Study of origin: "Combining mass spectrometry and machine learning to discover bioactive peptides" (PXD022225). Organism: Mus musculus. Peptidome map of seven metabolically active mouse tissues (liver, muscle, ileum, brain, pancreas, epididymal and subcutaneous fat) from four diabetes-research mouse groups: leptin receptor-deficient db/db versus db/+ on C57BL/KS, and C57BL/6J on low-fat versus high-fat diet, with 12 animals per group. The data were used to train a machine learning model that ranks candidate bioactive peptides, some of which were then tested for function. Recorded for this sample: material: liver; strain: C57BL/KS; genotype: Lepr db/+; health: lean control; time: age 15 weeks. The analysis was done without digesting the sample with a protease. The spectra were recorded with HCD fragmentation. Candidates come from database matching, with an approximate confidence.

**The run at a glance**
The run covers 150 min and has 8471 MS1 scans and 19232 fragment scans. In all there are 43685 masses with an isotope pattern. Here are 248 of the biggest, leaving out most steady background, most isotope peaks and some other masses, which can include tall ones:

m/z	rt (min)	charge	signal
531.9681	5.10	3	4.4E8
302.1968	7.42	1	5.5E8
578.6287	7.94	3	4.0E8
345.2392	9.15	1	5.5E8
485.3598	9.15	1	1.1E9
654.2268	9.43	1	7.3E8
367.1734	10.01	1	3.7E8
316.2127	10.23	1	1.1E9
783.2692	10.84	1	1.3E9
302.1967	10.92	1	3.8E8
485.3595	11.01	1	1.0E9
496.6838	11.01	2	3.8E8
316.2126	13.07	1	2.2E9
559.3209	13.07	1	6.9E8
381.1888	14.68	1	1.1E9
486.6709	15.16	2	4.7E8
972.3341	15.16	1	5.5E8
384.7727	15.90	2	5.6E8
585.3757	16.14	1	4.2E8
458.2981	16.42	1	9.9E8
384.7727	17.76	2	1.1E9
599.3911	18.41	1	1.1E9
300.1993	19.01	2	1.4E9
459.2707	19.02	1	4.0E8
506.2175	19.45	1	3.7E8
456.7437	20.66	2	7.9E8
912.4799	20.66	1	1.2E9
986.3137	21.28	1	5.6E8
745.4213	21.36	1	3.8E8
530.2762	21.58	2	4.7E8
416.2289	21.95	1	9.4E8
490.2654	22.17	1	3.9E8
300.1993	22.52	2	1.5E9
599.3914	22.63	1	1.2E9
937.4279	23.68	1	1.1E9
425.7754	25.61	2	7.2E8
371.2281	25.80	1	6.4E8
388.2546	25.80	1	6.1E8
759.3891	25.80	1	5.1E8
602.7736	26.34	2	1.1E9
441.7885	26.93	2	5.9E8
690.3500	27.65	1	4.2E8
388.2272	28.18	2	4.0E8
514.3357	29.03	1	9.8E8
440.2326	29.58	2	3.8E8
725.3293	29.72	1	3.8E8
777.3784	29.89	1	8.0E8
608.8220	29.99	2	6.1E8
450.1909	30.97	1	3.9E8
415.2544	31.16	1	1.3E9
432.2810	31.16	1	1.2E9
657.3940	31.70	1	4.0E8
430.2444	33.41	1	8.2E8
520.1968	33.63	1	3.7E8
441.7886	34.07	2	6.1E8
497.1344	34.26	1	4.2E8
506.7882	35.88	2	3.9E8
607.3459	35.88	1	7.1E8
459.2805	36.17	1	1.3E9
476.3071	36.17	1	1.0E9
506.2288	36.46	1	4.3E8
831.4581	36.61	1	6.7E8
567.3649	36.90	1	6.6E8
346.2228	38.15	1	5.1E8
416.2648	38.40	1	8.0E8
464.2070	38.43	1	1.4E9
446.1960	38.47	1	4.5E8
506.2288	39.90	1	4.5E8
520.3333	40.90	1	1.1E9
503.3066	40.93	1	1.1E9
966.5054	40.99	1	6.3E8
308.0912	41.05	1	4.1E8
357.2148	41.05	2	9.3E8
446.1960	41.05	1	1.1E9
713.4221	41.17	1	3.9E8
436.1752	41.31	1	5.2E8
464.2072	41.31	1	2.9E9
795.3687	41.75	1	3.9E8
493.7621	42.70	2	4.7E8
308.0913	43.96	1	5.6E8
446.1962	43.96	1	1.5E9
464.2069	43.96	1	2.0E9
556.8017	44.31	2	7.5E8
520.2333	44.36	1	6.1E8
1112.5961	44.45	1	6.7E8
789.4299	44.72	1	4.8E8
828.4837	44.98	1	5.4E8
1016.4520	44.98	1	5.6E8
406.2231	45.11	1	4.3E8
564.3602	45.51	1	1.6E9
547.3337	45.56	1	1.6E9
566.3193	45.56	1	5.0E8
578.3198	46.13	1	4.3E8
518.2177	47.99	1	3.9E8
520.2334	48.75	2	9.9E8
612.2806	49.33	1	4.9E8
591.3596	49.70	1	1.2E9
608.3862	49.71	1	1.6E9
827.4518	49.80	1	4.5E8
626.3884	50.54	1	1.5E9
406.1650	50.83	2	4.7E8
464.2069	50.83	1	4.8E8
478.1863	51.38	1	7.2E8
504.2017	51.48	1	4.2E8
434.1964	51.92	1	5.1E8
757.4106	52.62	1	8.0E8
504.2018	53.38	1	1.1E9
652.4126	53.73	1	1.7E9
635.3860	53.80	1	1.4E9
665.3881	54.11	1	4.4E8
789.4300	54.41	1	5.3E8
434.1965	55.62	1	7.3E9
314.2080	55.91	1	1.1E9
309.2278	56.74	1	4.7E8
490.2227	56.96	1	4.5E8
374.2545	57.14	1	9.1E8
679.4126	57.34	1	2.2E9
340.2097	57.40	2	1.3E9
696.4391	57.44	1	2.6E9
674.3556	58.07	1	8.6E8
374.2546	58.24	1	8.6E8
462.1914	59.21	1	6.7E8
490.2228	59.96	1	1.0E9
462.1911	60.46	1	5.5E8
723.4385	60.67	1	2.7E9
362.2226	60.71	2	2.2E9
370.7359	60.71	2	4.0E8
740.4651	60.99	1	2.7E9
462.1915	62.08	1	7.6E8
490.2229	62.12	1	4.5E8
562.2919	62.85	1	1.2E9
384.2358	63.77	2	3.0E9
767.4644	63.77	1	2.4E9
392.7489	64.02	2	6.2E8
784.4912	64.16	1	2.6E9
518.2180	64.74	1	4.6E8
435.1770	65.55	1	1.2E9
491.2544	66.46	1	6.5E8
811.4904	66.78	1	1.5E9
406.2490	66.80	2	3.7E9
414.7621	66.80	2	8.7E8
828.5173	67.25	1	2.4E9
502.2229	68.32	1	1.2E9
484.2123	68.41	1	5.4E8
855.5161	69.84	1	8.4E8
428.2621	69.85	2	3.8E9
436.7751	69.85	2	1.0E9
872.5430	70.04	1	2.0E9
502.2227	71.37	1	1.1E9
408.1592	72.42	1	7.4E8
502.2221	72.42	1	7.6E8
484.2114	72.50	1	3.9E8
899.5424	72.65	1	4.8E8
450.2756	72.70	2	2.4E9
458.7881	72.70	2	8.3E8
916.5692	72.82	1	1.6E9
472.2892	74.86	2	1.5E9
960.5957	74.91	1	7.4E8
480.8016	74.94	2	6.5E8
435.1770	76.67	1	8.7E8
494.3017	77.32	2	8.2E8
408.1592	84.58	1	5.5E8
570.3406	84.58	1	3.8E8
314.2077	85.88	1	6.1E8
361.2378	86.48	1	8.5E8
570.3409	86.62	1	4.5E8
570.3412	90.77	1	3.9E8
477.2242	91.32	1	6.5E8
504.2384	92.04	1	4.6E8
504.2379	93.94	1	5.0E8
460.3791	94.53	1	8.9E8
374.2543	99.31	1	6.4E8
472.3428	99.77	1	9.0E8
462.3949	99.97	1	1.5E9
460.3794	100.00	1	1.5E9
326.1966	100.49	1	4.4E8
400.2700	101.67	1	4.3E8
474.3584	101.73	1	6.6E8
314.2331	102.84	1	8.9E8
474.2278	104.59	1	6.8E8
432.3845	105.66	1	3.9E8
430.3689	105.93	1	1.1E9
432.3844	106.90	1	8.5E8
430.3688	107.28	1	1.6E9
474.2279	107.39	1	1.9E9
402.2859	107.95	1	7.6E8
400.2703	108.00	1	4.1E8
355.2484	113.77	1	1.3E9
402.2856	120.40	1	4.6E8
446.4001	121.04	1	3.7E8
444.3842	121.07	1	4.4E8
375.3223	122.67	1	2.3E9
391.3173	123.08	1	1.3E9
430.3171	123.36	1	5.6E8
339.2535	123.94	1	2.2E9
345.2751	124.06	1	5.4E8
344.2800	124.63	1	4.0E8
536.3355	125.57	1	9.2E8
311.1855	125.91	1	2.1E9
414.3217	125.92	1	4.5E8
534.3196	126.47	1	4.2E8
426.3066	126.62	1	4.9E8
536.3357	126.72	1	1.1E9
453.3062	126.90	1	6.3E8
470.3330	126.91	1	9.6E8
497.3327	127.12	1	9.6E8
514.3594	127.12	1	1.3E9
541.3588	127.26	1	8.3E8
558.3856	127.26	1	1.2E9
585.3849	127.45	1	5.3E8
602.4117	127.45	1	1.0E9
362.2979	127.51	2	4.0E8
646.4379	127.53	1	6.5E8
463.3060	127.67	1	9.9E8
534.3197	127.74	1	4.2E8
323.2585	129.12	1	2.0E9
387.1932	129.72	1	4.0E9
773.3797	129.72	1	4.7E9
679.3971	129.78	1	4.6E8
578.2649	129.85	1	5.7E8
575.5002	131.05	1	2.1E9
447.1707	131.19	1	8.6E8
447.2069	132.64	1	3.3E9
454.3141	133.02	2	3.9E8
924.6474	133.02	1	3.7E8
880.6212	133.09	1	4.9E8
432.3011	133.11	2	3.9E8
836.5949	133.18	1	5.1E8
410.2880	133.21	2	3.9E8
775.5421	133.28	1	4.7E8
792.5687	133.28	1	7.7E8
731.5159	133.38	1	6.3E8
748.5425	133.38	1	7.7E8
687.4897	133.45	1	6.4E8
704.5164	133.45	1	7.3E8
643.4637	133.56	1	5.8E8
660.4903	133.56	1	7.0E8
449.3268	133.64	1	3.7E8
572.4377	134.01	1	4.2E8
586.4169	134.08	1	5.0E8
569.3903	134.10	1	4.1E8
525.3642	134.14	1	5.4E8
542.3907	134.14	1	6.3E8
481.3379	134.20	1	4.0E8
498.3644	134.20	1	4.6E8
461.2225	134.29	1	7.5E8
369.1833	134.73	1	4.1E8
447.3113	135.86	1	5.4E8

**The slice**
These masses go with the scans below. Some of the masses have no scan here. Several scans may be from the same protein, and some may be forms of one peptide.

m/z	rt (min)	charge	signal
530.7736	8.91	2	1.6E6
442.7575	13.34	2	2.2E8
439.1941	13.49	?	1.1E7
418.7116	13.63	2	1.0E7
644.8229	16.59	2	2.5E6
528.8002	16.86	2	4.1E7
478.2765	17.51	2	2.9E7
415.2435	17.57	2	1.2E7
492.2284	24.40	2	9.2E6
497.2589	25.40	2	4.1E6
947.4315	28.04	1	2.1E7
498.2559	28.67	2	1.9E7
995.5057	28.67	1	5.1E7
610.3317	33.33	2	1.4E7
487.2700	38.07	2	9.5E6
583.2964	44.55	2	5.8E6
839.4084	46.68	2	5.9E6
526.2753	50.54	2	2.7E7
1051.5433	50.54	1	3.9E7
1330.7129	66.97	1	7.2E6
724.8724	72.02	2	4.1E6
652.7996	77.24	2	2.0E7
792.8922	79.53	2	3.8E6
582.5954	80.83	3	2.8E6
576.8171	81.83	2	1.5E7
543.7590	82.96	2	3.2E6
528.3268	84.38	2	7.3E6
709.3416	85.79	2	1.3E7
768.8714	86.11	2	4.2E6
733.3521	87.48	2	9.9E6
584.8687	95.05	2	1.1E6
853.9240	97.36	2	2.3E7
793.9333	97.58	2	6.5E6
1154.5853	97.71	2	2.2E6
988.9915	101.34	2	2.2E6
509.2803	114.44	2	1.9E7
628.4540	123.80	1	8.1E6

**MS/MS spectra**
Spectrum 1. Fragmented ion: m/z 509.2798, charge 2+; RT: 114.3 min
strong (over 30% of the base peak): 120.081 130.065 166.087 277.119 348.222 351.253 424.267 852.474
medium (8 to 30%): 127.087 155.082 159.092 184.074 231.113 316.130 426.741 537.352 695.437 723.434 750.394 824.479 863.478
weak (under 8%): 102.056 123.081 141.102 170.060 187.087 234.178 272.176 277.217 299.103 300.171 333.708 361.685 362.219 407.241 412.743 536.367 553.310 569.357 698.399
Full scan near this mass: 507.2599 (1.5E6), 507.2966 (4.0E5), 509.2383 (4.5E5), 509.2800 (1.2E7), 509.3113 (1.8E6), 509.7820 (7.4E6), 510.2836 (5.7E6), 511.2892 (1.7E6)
Potential peptides:
1. GPIRIWEF: near certain, 99%
Protein: Long-chain fatty acid transport protein 5 (Slc27a5, Q4LDG0)
Annotation: [(166.087, "y1"), (120.081, "F immonium"), (852.474, "b7"), (277.119, "y2-18"), (424.267, "b4"), (723.434, "b6"), (127.087, "a2"), (159.092, "W immonium"), (155.082, "b2"), (824.479, "a7"), (695.437, "a6"), (537.352, "b5"), (863.478, "y6"), (750.394, "y5"), (426.741, "b7(2+)"), (316.130, "int(WE)"), (362.219, "b6(2+)"), (300.171, "int(IW)"), (272.176, "int(IW-28)"), (102.056, "E immonium"), (407.241, "b4-17"), (569.357, "int(IRIW)")]

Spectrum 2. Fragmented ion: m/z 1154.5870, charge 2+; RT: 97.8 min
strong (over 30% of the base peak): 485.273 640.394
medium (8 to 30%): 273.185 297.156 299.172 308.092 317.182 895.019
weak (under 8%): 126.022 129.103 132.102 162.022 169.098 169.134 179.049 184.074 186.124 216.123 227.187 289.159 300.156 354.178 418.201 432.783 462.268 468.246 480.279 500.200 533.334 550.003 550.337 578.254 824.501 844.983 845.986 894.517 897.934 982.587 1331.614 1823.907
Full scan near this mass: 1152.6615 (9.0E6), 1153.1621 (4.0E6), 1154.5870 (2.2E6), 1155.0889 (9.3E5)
Potential peptides:
1. [+42.0106]-ATESSPLTTHVLDTASGLPAQGL: toss-up, 60%
2. anything else: toss-up, 40%
Protein: 5-hydroxyisourate hydrolase (Urah, Q9CRB3), if the peptide is right
Annotation: [(485.273, "y5"), (297.156, "int(PAQ)"), (317.182, "y3"), (299.172, "y3-18"), (1823.907, "b18"), (300.156, "y3-17"), (354.178, "int(PAQG)"), (132.102, "y1"), (468.246, "y5-17"), (500.200, "b5-18")]

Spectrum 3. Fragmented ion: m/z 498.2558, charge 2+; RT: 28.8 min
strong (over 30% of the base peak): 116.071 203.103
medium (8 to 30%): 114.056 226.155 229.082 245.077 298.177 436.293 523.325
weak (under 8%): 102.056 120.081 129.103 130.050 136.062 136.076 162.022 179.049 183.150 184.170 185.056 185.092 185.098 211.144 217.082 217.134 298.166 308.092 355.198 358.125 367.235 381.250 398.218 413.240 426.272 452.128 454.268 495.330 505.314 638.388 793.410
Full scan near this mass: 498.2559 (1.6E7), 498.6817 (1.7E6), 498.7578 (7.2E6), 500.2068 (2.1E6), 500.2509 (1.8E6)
Potential peptides:
1. [+42.0106]-ADEPKPISP: near certain, 99%
Protein: Mitochondrial carnitine/acylcarnitine carrier protein (Slc25a20, Q9Z2Z6)
Annotation: [(116.071, "y1"), (203.103, "y2"), (226.155, "int(PK)"), (245.077, "int(DE)"), (523.325, "y5-18"), (229.082, "b2"), (114.056, "b1"), (436.293, "int(PKPI)"), (298.177, "y3-18"), (413.240, "y4"), (638.388, "y6"), (217.082, "int(DE-28)"), (185.092, "y2-18"), (358.125, "b3"), (211.144, "int(PI)"), (183.150, "int(PI-28)"), (102.056, "E immonium"), (793.410, "b7"), (355.198, "int(EPK)"), (426.272, "int(KPIS)")]

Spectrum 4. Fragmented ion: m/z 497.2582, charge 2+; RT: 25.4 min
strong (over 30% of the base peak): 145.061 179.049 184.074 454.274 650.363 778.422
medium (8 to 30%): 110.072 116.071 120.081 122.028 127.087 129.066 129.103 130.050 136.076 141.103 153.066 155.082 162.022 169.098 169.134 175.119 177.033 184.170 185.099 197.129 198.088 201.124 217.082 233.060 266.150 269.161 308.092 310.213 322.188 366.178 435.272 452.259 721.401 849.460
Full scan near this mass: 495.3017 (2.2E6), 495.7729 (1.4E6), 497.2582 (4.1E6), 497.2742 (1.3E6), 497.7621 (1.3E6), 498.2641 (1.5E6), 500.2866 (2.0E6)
Potential peptides:
1. GSAGASQLFR: near certain, 99%
Protein: Mitochondrial pyruvate carrier 2 (Mpc2, Q9D023)
Annotation: [(778.422, "y7"), (650.363, "y5"), (145.061, "b2"), (198.088, "b3-18"), (120.081, "F immonium"), (721.401, "y6"), (175.119, "y1"), (322.188, "y2"), (849.460, "y8"), (435.272, "y3")]

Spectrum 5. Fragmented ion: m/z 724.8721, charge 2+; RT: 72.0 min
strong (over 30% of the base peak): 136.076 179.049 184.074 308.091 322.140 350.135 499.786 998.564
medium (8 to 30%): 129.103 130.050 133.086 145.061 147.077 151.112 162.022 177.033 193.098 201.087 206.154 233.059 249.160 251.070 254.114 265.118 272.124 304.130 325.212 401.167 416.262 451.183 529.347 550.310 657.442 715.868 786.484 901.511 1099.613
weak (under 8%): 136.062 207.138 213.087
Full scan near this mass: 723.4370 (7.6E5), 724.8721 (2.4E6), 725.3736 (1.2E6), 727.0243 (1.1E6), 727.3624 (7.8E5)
Potential peptides:
1. [+42.0106]-SGYTPDEKLRLQ: near certain, 99%
Protein: NADH dehydrogenase [ubiquinone] 1 beta subcomplex subunit 6 (Ndufb6, Q3UIU2)
Annotation: [(998.564, "y8"), (136.076, "Y immonium"), (499.786, "y8(2+)"), (322.140, "a3"), (350.135, "b3"), (451.183, "b4"), (550.310, "y9(2+)"), (130.050, "b1"), (786.484, "y6"), (1099.613, "y9"), (715.868, "prec-18(2+)"), (657.442, "y5"), (529.347, "y4"), (901.511, "y7"), (265.118, "int(YT)"), (416.262, "y3"), (147.077, "y1"), (213.087, "int(PD)")]

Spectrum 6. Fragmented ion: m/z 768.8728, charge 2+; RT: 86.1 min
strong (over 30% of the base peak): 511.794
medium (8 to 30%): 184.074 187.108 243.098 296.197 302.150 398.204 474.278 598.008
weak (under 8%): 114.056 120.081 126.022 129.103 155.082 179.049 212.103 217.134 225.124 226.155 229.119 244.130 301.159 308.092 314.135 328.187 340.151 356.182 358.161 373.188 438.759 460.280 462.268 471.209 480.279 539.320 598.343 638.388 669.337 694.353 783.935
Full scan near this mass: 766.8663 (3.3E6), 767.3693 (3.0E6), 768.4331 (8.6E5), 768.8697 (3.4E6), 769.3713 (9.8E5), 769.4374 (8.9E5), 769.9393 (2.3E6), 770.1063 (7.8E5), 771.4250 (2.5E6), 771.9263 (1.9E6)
Potential peptides:
1. [+42.0106]-AELDPFGAPAGAPGGPA: near certain, 99%
Protein: Clathrin light chain A (Clta, O08585)
Annotation: [(398.204, "y5"), (243.098, "b2"), (187.108, "y2"), (302.150, "int(PFG)"), (373.188, "int(PFGA)"), (114.056, "b1"), (694.353, "y9"), (244.130, "y3"), (340.151, "int(ELD-18)"), (120.081, "F immonium"), (358.161, "int(ELD)"), (356.182, "b3"), (328.187, "a3"), (471.209, "b4"), (212.103, "int(PGG)")]

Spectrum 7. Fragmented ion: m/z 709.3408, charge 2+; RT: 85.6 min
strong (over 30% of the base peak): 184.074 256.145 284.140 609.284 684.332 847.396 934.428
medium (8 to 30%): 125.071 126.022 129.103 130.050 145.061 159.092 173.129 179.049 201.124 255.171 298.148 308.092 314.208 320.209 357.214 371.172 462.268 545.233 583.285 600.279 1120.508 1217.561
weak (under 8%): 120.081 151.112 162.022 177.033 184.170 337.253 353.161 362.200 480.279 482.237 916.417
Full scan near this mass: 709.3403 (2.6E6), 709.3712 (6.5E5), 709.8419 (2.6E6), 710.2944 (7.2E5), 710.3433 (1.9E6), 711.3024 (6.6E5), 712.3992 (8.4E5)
Potential peptides:
1. LSPWSYTTYRGS: near certain, 99%
Protein: 5-hydroxyisourate hydrolase (Urah, Q9CRB3)
Annotation: [(934.428, "y8"), (284.140, "int(PW)"), (609.284, "y10(2+)"), (256.145, "int(PW-28)"), (684.332, "y6"), (847.396, "y7"), (1120.508, "y9"), (371.172, "int(SPW)"), (600.279, "y10-18(2+)"), (159.092, "W immonium"), (583.285, "y5"), (173.129, "a2"), (201.124, "b2"), (1217.561, "y10"), (145.061, "y2-18"), (916.417, "y8-18"), (482.237, "y4"), (353.161, "int(SPW-18)")]

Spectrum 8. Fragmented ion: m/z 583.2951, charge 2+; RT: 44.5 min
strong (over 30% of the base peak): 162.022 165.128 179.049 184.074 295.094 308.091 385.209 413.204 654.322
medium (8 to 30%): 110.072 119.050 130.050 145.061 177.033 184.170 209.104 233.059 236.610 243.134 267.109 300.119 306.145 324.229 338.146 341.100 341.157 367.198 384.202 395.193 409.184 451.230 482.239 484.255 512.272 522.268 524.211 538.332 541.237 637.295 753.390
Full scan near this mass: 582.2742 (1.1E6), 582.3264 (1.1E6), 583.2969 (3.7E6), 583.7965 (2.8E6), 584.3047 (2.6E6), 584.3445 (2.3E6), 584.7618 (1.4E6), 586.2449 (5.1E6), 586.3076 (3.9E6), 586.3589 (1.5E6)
Potential peptides:
1. [-17.0265]-QSTLVIAEHAN: near certain, 99%
Protein: Electron transfer flavoprotein subunit alpha, mitochondrial (Etfa, Q99LC5)
Annotation: [(413.204, "b4"), (385.209, "a4"), (654.322, "y6"), (341.157, "y3"), (541.237, "y5"), (395.193, "b4-18"), (512.272, "b5"), (338.146, "int(AEH)"), (110.072, "H immonium"), (753.390, "y7"), (409.184, "int(AEHA)"), (637.295, "y6-17"), (451.230, "int(IAEH)"), (524.211, "y5-17"), (300.119, "b3")]

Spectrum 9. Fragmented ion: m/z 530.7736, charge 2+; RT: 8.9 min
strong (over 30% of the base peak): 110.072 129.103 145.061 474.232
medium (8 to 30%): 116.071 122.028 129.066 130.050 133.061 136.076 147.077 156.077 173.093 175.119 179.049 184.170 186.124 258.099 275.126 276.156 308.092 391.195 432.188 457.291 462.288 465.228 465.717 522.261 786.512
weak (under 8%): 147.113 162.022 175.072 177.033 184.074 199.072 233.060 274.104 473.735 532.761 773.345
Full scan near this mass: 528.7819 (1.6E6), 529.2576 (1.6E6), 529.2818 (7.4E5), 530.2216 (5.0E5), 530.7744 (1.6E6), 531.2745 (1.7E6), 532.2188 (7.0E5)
Potential peptides: none found

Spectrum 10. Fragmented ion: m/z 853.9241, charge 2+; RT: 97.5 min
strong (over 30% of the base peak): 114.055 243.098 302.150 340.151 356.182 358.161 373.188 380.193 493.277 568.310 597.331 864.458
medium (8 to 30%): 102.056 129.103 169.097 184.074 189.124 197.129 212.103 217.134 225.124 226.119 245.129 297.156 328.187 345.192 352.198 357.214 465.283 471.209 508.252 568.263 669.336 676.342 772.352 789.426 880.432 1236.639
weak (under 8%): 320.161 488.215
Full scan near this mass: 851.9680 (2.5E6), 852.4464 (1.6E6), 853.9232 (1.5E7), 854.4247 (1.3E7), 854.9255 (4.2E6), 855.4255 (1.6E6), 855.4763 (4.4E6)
Relative to scan 6, this peptide measures about 170.10 Da heavier. The peaks in common include scan 6's b1, b2, b3 and b4. Shifted by that mass: scan 6's y2 to 357.214 (y4 here), y5 to 568.310 (y7 here), y9 to 864.458 (y11 here).
Potential peptides:
1. [+42.0106]-AELDPFGAPAGAPGGPALG: near certain, 99%
Protein: Clathrin light chain A (Clta, O08585)
Annotation: [(568.310, "y7"), (243.098, "b2"), (302.150, "int(PFG)"), (493.277, "int(PGGPAL)"), (373.188, "int(PFGA)"), (380.193, "int(PGGPA)"), (340.151, "int(ELD-18)"), (358.161, "int(ELD)"), (114.055, "b1"), (864.458, "y11"), (356.182, "b3"), (471.209, "b4"), (357.214, "y4"), (102.056, "E immonium"), (328.187, "a3"), (772.352, "b7"), (226.119, "int(GAP)"), (568.263, "b5"), (297.156, "int(GAPA)"), (212.103, "int(PGG)"), (189.124, "y2"), (1236.639, "y15")]

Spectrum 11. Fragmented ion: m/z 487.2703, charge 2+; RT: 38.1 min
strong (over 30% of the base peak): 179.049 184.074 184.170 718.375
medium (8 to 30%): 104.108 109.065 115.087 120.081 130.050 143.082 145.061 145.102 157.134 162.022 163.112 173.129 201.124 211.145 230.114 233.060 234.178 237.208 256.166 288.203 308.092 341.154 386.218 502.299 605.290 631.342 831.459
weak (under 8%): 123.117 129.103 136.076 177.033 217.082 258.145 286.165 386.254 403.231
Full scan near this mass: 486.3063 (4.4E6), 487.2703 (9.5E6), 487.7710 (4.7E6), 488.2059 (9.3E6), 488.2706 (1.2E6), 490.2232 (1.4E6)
Potential peptides:
1. AAISEVDRL: near certain, 99%
Protein: Clathrin light chain A (Clta, O08585)
Annotation: [(718.375, "y6"), (631.342, "y5"), (502.299, "y4"), (143.082, "b2"), (831.459, "y7"), (115.087, "a2"), (288.203, "y2"), (256.166, "b3"), (403.231, "y3")]

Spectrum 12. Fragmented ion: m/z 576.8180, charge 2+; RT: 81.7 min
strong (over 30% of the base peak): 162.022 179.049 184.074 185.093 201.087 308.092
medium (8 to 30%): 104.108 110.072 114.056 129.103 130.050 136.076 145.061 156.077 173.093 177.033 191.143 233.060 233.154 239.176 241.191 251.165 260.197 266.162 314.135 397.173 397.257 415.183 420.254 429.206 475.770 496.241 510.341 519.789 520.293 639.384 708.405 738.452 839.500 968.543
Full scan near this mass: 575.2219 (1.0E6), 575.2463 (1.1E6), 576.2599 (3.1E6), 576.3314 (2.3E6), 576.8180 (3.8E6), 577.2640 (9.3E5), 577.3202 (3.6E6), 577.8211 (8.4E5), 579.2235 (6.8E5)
Potential peptides:
1. [+42.0106]-AAETVELHKL: near certain, 99%
Protein: SAP domain-containing ribonucleoprotein (Sarnp, Q9D1J3)
Annotation: [(185.093, "b2"), (839.500, "y7"), (260.197, "y2"), (397.257, "y3"), (314.135, "b3"), (738.452, "y6"), (639.384, "y5"), (110.072, "H immonium"), (397.173, "b4-18"), (520.293, "y9(2+)"), (510.341, "y4"), (475.770, "y8-18(2+)"), (415.183, "b4"), (496.241, "b5-18"), (968.543, "y8"), (420.254, "y7(2+)"), (114.056, "b1")]

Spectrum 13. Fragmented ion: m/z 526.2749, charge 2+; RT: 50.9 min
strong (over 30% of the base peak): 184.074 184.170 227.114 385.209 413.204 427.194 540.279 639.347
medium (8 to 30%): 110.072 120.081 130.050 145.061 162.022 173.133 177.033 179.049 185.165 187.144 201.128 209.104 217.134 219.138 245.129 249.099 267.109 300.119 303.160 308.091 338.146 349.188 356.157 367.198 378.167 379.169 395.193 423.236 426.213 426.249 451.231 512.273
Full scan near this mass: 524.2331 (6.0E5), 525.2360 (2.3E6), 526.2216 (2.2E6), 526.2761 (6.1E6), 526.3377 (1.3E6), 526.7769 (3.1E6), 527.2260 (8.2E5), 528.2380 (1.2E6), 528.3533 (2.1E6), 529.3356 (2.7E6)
Relative to scan 8, the neutral mass is about 114.04 Da lighter. Shared peaks include that scan's b3, b4 and b5. Shifted by that mass: that scan's y3 to 227.114 (y2 here), y5 to 427.194 (y4 here), y6 to 540.279 (y5 here), y7 to 639.347 (y6 here).
Potential peptides:
1. [-17.0265]-QSTLVIAEHA: near certain, 99%
Protein: Electron transfer flavoprotein subunit alpha, mitochondrial (Etfa, Q99LC5)
Annotation: [(227.114, "y2"), (540.279, "y5"), (413.204, "b4"), (385.209, "a4"), (427.194, "y4"), (639.347, "y6"), (338.146, "y3-18"), (110.072, "H immonium"), (356.157, "y3"), (395.193, "b4-18"), (512.273, "b5"), (451.231, "int(IAEH)"), (300.119, "b3"), (267.109, "int(EH)"), (209.104, "y2-18"), (249.099, "int(EH-18)")]

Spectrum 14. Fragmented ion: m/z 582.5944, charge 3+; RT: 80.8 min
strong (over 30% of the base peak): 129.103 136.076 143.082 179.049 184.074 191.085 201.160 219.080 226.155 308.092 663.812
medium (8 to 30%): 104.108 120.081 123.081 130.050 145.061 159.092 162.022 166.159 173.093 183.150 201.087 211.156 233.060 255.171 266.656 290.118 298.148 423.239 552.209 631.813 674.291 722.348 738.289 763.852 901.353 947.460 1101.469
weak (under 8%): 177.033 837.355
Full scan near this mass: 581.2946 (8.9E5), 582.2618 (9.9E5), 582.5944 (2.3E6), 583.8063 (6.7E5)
Potential peptides: unknown

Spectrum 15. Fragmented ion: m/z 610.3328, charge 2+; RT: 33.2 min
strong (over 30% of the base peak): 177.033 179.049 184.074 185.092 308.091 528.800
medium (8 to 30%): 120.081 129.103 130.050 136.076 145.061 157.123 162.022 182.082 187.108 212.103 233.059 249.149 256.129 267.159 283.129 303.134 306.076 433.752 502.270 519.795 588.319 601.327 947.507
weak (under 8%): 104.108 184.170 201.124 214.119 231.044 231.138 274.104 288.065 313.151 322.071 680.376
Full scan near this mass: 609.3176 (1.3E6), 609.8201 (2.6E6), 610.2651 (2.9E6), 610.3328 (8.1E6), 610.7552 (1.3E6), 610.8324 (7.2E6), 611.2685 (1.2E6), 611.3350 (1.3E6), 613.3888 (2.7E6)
Potential peptides:
1. [+42.0106]-AAAGARGLRATY: near certain, 99%
Protein: Mitochondrial pyruvate carrier 2 (Mpc2, Q9D023)
Annotation: [(185.092, "b2"), (433.752, "b9(2+)"), (182.082, "y1"), (601.327, "prec-18(2+)"), (947.507, "y9-17"), (256.129, "b3"), (136.076, "Y immonium"), (283.129, "y2"), (519.795, "b11(2+)"), (313.151, "b4"), (680.376, "y6")]

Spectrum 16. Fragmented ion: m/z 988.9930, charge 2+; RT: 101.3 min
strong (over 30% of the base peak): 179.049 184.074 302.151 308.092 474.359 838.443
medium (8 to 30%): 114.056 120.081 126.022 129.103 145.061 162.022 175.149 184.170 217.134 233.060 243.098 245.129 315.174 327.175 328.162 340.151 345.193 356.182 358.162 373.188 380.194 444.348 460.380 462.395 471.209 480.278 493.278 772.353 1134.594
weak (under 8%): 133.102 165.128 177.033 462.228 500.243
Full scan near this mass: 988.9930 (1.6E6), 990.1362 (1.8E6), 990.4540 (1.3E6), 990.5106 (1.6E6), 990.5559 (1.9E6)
Against scan 10, this peptide measures about 270.14 Da heavier. Shared peaks include that scan's b1, b2, b3, b4 and b7. Moved by the same mass: scan 10's y7 to 838.443 (y10 here), y11 to 1134.594 (y14 here).
Potential peptides:
1. [+42.0106]-AELDPFGAPAGAPGGPALGNGV: very likely, 90%
Protein: Clathrin light chain A (Clta, O08585)
Annotation: [(838.443, "y10"), (302.151, "int(PFG)"), (243.098, "b2"), (373.188, "int(PFGA)"), (1134.594, "y14"), (358.162, "int(ELD)"), (340.151, "int(ELD-18)"), (356.182, "b3"), (493.278, "int(PGGPAL)"), (471.209, "b4"), (114.056, "b1"), (120.081, "F immonium"), (772.353, "b7"), (380.194, "int(PGGPA)"), (328.162, "y4-18")]

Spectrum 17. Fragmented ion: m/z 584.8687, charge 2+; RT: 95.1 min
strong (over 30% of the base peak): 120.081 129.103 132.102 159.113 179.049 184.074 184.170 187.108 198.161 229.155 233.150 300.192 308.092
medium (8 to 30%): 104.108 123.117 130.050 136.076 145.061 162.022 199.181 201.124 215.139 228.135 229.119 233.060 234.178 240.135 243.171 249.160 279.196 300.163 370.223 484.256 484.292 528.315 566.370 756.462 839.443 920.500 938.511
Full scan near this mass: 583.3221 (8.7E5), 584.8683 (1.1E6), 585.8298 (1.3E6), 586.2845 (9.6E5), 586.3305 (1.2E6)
Potential peptides:
1. SVLISLKQAPL: near certain, 98%
Protein: Clathrin light chain A (Clta, O08585)
Annotation: [(229.155, "y2"), (187.108, "b2"), (159.113, "a2"), (132.102, "y1"), (300.192, "b3"), (756.462, "y7"), (370.223, "y7-17(2+)")]

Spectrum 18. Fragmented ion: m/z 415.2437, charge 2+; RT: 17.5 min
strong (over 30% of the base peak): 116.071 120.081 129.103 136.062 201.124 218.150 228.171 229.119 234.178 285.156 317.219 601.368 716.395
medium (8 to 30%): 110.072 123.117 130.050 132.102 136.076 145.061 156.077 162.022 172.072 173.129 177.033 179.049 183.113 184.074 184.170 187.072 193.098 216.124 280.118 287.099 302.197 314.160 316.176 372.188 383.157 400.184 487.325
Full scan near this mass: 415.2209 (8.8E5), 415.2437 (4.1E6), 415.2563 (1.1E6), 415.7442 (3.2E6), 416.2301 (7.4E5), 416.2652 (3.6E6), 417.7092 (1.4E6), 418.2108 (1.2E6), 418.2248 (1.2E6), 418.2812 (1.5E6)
Potential peptides:
1. IDNGIVKA: very likely, 90%
Annotation: [(201.124, "a2"), (218.150, "y2"), (716.395, "y7"), (229.119, "b2"), (285.156, "int(NGI)"), (317.219, "y3"), (601.368, "y6"), (400.184, "b4"), (287.099, "int(DNG)"), (383.157, "b4-17"), (487.325, "y5"), (372.188, "a4")]

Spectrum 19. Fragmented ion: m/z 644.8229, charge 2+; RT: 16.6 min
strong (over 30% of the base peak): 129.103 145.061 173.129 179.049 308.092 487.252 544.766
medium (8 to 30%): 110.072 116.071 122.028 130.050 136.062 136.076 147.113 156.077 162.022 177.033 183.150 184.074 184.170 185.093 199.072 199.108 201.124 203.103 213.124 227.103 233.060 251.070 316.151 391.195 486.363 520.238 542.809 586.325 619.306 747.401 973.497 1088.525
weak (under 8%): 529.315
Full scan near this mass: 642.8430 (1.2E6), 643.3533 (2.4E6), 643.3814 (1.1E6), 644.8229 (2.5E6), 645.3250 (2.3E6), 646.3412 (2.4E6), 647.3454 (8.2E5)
Potential peptides:
1. SIDPEKVESRE: near certain, 99%
Protein: Endogenous murine leukemia virus (Q61533)
Annotation: [(487.252, "y8(2+)"), (173.129, "a2"), (544.766, "y9(2+)"), (973.497, "y8"), (201.124, "b2"), (391.195, "y3"), (619.306, "y5"), (130.050, "y1-18"), (227.103, "int(PE)"), (316.151, "b3"), (747.401, "y6"), (520.238, "y4"), (1088.525, "y9"), (199.108, "int(PE-28)")]

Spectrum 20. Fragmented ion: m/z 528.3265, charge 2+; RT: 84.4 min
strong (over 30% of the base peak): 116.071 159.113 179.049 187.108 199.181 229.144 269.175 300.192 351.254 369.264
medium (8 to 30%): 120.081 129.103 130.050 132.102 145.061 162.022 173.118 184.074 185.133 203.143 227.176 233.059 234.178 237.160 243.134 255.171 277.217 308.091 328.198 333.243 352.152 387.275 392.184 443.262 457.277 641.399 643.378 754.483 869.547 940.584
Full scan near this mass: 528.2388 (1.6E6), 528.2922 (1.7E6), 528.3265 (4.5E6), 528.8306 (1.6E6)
Relative to scan 17, this peptide measures about 113.08 Da lighter. Shared peaks include that scan's b2 and b3. Shifted by that mass: scan 17's y2 to 116.071 (y1 here), y7 to 643.378 (y6 here).
Potential peptides:
1. SVLISLKQAP: near certain, 99%
Protein: Clathrin light chain A (Clta, O08585)
Annotation: [(187.108, "b2"), (159.113, "a2"), (116.071, "y1"), (300.192, "b3"), (643.378, "y6"), (869.547, "b8"), (328.198, "int(KQA)"), (940.584, "b9"), (443.262, "y4"), (457.277, "int(SLKQ)")]

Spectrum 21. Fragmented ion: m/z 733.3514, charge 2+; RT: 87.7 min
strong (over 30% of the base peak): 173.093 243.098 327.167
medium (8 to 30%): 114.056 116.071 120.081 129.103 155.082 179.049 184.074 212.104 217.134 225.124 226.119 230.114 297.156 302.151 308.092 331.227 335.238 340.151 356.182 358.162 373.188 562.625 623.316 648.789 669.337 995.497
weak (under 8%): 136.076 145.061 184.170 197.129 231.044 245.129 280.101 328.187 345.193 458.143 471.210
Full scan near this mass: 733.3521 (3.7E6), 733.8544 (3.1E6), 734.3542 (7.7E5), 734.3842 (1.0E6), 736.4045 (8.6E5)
Relative to scan 6, this peptide measures about 71.04 Da lighter. Recurring here: that scan's b1, b2, b3 and b4. Moved by the same mass: that scan's y3 to 173.093 (y2 here), y5 to 327.167 (y4 here), y9 to 623.316 (y8 here).
Potential peptides:
1. [+42.0106]-AELDPFGAPAGAPGGP: near certain, 99%
Protein: Clathrin light chain A (Clta, O08585)
Annotation: [(327.167, "y4"), (243.098, "b2"), (173.093, "y2"), (302.151, "int(PFG)"), (114.056, "b1"), (116.071, "y1"), (373.188, "int(PFGA)"), (212.104, "y3-18"), (623.316, "y8"), (340.151, "int(ELD-18)"), (358.162, "int(ELD)"), (356.182, "b3"), (217.134, "int(PF-28)"), (120.081, "F immonium"), (155.082, "y2-18"), (230.114, "y3"), (297.156, "int(GAPA)"), (995.497, "y12"), (226.119, "int(GAP)"), (471.210, "b4"), (328.187, "a3"), (245.129, "int(PF)")]

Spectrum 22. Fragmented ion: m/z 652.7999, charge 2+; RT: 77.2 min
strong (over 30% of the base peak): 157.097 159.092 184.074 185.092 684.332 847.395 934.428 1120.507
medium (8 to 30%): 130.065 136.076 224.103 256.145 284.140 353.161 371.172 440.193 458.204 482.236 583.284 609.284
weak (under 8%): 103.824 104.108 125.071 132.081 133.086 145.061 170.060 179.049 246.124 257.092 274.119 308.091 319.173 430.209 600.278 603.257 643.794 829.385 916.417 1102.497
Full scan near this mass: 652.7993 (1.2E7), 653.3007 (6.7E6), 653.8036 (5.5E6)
Compared with scan 7, this peptide measures about 113.08 Da lighter. Recurring here: that scan's y4, y5, y6, y7, y8, y9 and y10(2+).
Potential peptides:
1. SPWSYTTYRGS: near certain, 99%
Protein: 5-hydroxyisourate hydrolase (Urah, Q9CRB3)
Annotation: [(159.092, "W immonium"), (934.428, "y8"), (157.097, "a2"), (684.332, "y6"), (847.395, "y7"), (185.092, "b2"), (1120.507, "y9"), (371.172, "b3"), (284.140, "int(PW)"), (583.284, "y5"), (609.284, "y10(2+)"), (256.145, "int(PW-28)"), (458.204, "b4"), (482.236, "y4"), (440.193, "b4-18"), (353.161, "b3-18"), (136.076, "Y immonium"), (916.417, "y8-18"), (274.119, "int(WS)"), (319.173, "y3"), (600.278, "b10(2+)"), (603.257, "b5-18"), (643.794, "prec-18(2+)"), (829.385, "y7-18"), (1102.497, "y9-18"), (145.061, "y2-18"), (246.124, "int(WS-28)"), (430.209, "a4")]

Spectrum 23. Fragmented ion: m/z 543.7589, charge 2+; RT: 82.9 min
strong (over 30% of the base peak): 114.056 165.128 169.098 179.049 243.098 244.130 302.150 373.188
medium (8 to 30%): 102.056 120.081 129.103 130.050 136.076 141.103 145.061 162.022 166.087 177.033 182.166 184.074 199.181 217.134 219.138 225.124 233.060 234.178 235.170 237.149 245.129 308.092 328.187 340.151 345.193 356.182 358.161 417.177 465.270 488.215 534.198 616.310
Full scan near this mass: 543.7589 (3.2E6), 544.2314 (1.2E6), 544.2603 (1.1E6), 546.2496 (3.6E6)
Relative to scan 21, the neutral mass is about 379.18 Da lighter. Shared peaks include scan 21's b1, b2 and b3. Moved by the same mass: that scan's y8 to 244.130 (y3 here), y12 to 616.310 (y7 here).
Potential peptides:
1. [+42.0106]-AELDPFGAPAG: likely, 65%
2. anything else: long shot, 35%
Protein: Clathrin light chain A (Clta, O08585), if the peptide is right
Annotation: [(244.130, "y3"), (243.098, "b2"), (302.150, "int(PFG)"), (114.056, "b1"), (373.188, "int(PFGA)"), (120.081, "F immonium"), (340.151, "int(ELD-18)"), (358.161, "int(ELD)"), (356.182, "b3"), (102.056, "E immonium"), (616.310, "y7"), (417.177, "int(DPFG)"), (328.187, "a3")]

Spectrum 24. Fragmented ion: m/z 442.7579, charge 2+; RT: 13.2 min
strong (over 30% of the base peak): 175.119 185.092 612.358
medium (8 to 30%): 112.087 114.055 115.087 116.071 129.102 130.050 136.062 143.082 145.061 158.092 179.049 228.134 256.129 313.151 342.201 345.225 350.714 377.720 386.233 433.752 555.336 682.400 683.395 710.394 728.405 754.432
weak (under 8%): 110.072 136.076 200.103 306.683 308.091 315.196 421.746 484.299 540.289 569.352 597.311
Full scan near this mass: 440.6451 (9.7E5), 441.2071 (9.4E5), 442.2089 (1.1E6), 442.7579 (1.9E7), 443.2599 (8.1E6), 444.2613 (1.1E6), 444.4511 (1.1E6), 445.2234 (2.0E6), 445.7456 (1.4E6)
Compared with scan 15, this peptide measures about 335.15 Da lighter. Shared peaks include scan 15's b2, b3 and b4. Moved by the same mass: scan 15's y6 to 345.225 (y3 here).
Potential peptides:
1. [+42.0106]-AAAGARGLR: near certain, 99%
Protein: Mitochondrial pyruvate carrier 2 (Mpc2, Q9D023)
Annotation: [(185.092, "b2"), (175.119, "y1"), (612.358, "y6-17"), (433.752, "prec-18(2+)"), (683.395, "y7-17"), (342.201, "y7-17(2+)"), (256.129, "b3"), (682.400, "a8"), (710.394, "b8"), (345.225, "y3"), (115.087, "int(AA-28)"), (143.082, "int(AA)"), (377.720, "y8-17(2+)"), (114.055, "b1"), (386.233, "y8(2+)"), (754.432, "y8-17"), (313.151, "b4"), (350.714, "y7(2+)"), (228.134, "a3"), (158.092, "y1-17"), (112.087, "R-17 immonium"), (555.336, "y5-17"), (484.299, "y4-17"), (306.683, "y6-17(2+)"), (315.196, "y6(2+)"), (540.289, "b6"), (597.311, "b7"), (200.103, "int(AAG)")]

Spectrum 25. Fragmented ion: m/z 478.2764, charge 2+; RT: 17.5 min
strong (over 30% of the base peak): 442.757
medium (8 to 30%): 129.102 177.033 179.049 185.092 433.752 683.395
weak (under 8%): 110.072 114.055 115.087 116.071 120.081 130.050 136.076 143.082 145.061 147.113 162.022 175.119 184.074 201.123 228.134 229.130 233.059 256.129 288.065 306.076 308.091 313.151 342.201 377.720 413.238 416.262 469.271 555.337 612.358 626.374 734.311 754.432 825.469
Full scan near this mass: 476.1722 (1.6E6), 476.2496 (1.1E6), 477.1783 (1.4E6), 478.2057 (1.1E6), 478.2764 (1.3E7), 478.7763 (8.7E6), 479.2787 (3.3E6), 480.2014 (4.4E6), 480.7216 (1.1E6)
Compared with scan 24, the neutral mass is about 71.04 Da heavier. Recurring here: that scan's b1, b2, b3 and b4. Moved by the same mass: that scan's y3 to 416.262 (y4 here).
Potential peptides:
1. [+42.0106]-AAAGARGLRA: near certain, 99%
Protein: Mitochondrial pyruvate carrier 2 (Mpc2, Q9D023)
Annotation: [(185.092, "b2"), (683.395, "y7-17"), (433.752, "b9(2+)"), (256.129, "b3"), (754.432, "y8-17"), (377.720, "y8-17(2+)"), (469.271, "prec-18(2+)"), (416.262, "y4"), (313.151, "b4"), (114.055, "b1"), (413.238, "y9-17(2+)"), (229.130, "y2-17"), (342.201, "y7-17(2+)"), (555.337, "y5-17"), (228.134, "a3"), (825.469, "y9-17"), (626.374, "y6-17")]

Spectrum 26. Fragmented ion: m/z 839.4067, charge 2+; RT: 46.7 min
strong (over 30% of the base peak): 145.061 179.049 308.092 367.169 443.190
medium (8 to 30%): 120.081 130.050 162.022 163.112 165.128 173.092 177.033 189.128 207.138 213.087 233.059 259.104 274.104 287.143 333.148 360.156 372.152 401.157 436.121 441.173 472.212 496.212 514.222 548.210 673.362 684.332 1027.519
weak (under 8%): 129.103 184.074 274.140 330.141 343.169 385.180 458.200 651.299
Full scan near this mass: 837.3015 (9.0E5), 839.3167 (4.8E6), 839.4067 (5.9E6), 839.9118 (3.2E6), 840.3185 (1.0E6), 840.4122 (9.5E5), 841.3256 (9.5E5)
Potential peptides:
1. [+42.0106]-ASGNAQIGKSAPDFTAT: very likely, 90%
Protein: Peroxiredoxin-2 (Prdx2, Q61171)
Annotation: [(443.190, "b5"), (173.092, "a2"), (120.081, "F immonium"), (1027.519, "b11"), (372.152, "b4"), (684.332, "b7"), (651.299, "y6"), (274.140, "y3-18")]

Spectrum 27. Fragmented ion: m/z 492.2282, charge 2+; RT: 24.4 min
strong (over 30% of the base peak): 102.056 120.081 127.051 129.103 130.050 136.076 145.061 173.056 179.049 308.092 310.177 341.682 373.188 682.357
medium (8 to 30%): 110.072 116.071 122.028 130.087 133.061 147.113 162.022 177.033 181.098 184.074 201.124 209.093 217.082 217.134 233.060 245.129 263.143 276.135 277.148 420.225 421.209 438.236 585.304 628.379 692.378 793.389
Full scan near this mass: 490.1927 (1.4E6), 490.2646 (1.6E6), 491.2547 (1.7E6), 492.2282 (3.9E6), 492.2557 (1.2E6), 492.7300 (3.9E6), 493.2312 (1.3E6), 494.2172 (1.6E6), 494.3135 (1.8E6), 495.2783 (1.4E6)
Potential peptides: no confident match

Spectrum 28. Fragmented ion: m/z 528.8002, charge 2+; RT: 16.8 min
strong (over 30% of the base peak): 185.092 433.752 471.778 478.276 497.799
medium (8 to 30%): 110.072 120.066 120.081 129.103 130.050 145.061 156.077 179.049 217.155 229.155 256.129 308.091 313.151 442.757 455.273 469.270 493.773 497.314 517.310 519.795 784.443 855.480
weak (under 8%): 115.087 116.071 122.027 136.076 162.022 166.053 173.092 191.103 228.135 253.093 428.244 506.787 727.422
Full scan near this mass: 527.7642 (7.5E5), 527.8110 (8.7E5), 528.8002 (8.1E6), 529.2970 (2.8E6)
Relative to scan 25, this peptide measures about 101.05 Da heavier. The peaks in common include that scan's b2, b3, b4 and b9(2+). Moved by the same mass: scan 25's y4 to 517.310 (y5 here).
Potential peptides:
1. [+42.0106]-AAAGARGLRAT: near certain, 99%
Protein: Mitochondrial pyruvate carrier 2 (Mpc2, Q9D023)
Annotation: [(185.092, "b2"), (433.752, "b9(2+)"), (519.795, "prec-18(2+)"), (784.443, "y8-17"), (256.129, "b3"), (313.151, "b4"), (120.066, "y1"), (517.310, "y5"), (469.270, "b10(2+)"), (855.480, "y9-17"), (228.135, "a3"), (428.244, "y9-17(2+)"), (173.092, "y2-18"), (727.422, "y7-17"), (191.103, "y2")]

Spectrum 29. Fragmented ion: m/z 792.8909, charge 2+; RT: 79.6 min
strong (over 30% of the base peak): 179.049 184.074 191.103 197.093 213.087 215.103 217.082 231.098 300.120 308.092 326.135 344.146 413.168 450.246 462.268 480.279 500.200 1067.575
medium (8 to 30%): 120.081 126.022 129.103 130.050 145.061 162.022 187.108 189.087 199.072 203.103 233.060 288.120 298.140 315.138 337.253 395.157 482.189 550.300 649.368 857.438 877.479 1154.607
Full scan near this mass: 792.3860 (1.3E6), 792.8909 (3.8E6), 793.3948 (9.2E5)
Potential peptides:
1. [+42.0106]-ATESSPLTTHVLDTA: very likely, 90%
Protein: 5-hydroxyisourate hydrolase (Urah, Q9CRB3)
Annotation: [(326.135, "b3-18"), (197.093, "b2-18"), (413.168, "b4-18"), (215.103, "b2"), (1067.575, "y10"), (344.146, "b3"), (191.103, "y2"), (500.200, "b5-18"), (649.368, "int(PLTTHV)"), (187.108, "a2"), (288.120, "y3-18"), (550.300, "int(PLTTH)"), (1154.607, "y11"), (857.438, "y8")]

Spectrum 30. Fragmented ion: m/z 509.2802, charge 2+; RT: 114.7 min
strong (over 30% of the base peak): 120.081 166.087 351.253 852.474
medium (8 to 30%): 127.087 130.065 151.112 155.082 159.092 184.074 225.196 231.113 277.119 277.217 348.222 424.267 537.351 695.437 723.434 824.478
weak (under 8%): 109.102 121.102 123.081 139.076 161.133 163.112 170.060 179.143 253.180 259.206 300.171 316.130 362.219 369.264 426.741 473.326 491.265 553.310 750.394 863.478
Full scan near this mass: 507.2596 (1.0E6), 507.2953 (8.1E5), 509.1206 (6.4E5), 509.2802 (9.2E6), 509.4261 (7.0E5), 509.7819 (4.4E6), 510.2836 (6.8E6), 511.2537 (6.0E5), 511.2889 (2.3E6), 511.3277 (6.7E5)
Same precursor as scan 1 and at about the same time. The peaks in common include that scan's b5, b6, b6(2+), b7, b7(2+), y1, y5 and y6.
Potential peptides:
1. GPIRIWEF: near certain, 99%
Protein: Long-chain fatty acid transport protein 5 (Slc27a5, Q4LDG0)
Annotation: [(166.087, "y1"), (120.081, "F immonium"), (852.474, "b7"), (277.119, "y2-18"), (424.267, "b4"), (723.434, "b6"), (127.087, "a2"), (155.082, "b2"), (159.092, "W immonium"), (824.478, "a7"), (695.437, "a6"), (537.351, "b5"), (863.478, "y6"), (750.394, "y5"), (426.741, "b7(2+)"), (316.130, "int(WE)"), (362.219, "b6(2+)"), (300.171, "int(IW)")]

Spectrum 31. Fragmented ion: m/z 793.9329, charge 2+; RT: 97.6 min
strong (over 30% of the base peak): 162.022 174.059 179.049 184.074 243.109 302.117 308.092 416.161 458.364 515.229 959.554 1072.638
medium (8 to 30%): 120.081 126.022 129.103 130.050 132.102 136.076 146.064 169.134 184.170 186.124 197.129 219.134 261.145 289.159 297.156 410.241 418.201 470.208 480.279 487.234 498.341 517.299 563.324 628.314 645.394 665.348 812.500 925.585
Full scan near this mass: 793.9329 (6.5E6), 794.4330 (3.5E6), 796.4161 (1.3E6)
Potential peptides:
1. [+42.0106]-MQNVINTVKGKALE: near certain, 99%
Protein: Ubiquitin-like-conjugating enzyme ATG3 (Atg3, Q9CPX6)
Annotation: [(416.161, "b3"), (515.229, "b4"), (302.117, "b2"), (1072.638, "y10"), (174.059, "b1"), (959.554, "y9"), (645.394, "y6"), (517.299, "y5"), (146.064, "a1"), (487.234, "a4"), (480.279, "y9(2+)"), (130.050, "y1-18"), (261.145, "y2"), (628.314, "b5")]

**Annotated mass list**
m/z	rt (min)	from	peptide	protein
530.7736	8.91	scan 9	unassigned	-
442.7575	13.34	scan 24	[+42.0106]-AAAGARGLR	Mpc2
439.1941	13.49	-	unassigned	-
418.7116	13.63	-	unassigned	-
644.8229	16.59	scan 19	SIDPEKVESRE	Endogenous murine leukemia virus (Q61533)
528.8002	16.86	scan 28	[+42.0106]-AAAGARGLRAT	Mpc2
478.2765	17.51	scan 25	[+42.0106]-AAAGARGLRA	Mpc2
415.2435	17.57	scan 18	IDNGIVKA	-
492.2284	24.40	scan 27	unassigned	-
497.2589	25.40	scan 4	GSAGASQLFR	Mpc2
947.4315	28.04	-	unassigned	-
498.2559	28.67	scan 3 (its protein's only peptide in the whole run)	[+42.0106]-ADEPKPISP	Slc25a20 (rests on one peptide)
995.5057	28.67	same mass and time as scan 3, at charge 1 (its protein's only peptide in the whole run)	[+42.0106]-ADEPKPISP	Slc25a20 (rests on one peptide)
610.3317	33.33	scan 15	[+42.0106]-AAAGARGLRATY	Mpc2
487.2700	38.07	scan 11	AAISEVDRL	Clta
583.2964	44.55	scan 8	[-17.0265]-QSTLVIAEHAN	Etfa
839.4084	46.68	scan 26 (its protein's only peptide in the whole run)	[+42.0106]-ASGNAQIGKSAPDFTAT	Prdx2 (rests on one peptide)
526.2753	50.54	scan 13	[-17.0265]-QSTLVIAEHA	Etfa
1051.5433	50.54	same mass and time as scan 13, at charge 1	[-17.0265]-QSTLVIAEHA	Etfa
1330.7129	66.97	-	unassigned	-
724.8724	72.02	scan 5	[+42.0106]-SGYTPDEKLRLQ	Ndufb6
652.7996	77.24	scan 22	SPWSYTTYRGS	Urah
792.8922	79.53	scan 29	[+42.0106]-ATESSPLTTHVLDTA	Urah
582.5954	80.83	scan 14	unassigned	-
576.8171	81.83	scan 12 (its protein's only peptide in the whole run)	[+42.0106]-AAETVELHKL	Sarnp (rests on one peptide)
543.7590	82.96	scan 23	[+42.0106]-AELDPFGAPAG (uncertain)	Clta, if the peptide is right
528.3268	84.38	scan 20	SVLISLKQAP	Clta
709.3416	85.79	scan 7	LSPWSYTTYRGS	Urah
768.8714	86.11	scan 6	[+42.0106]-AELDPFGAPAGAPGGPA	Clta
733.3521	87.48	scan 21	[+42.0106]-AELDPFGAPAGAPGGP	Clta
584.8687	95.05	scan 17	SVLISLKQAPL	Clta
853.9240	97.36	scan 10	[+42.0106]-AELDPFGAPAGAPGGPALG	Clta
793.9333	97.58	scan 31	[+42.0106]-MQNVINTVKGKALE	Atg3
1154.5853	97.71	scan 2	[+42.0106]-ATESSPLTTHVLDTASGLPAQGL (uncertain)	Urah, if the peptide is right
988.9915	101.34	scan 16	[+42.0106]-AELDPFGAPAGAPGGPALGNGV	Clta
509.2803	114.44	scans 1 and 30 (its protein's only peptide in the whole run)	GPIRIWEF	Slc27a5 (rests on one peptide)
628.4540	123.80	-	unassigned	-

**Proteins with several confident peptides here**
- Scans 4, 15, 24, 25 and 28: 5 peptides of Mitochondrial pyruvate carrier 2 (Mpc2, Q9D023). These scans cover residues 2-13 and 104-113 of its 127 residues.
- Scans 6, 10, 11, 16, 17, 20 and 21: 7 peptides of Clathrin light chain A (Clta, O08585). These scans cover residues 2-23, 94-102 and 223-233 of its 235 residues. Scan 23 may belong here too.
- Scans 7, 22 and 29: 3 peptides of 5-hydroxyisourate hydrolase (Urah, Q9CRB3). These scans cover residues 2-16 and 107-118 of its 118 residues. Scan 2 may belong here too.
- Scans 8 and 13: 2 peptides of Electron transfer flavoprotein subunit alpha, mitochondrial (Etfa, Q99LC5). These scans cover residues 20-30 of its 333 residues.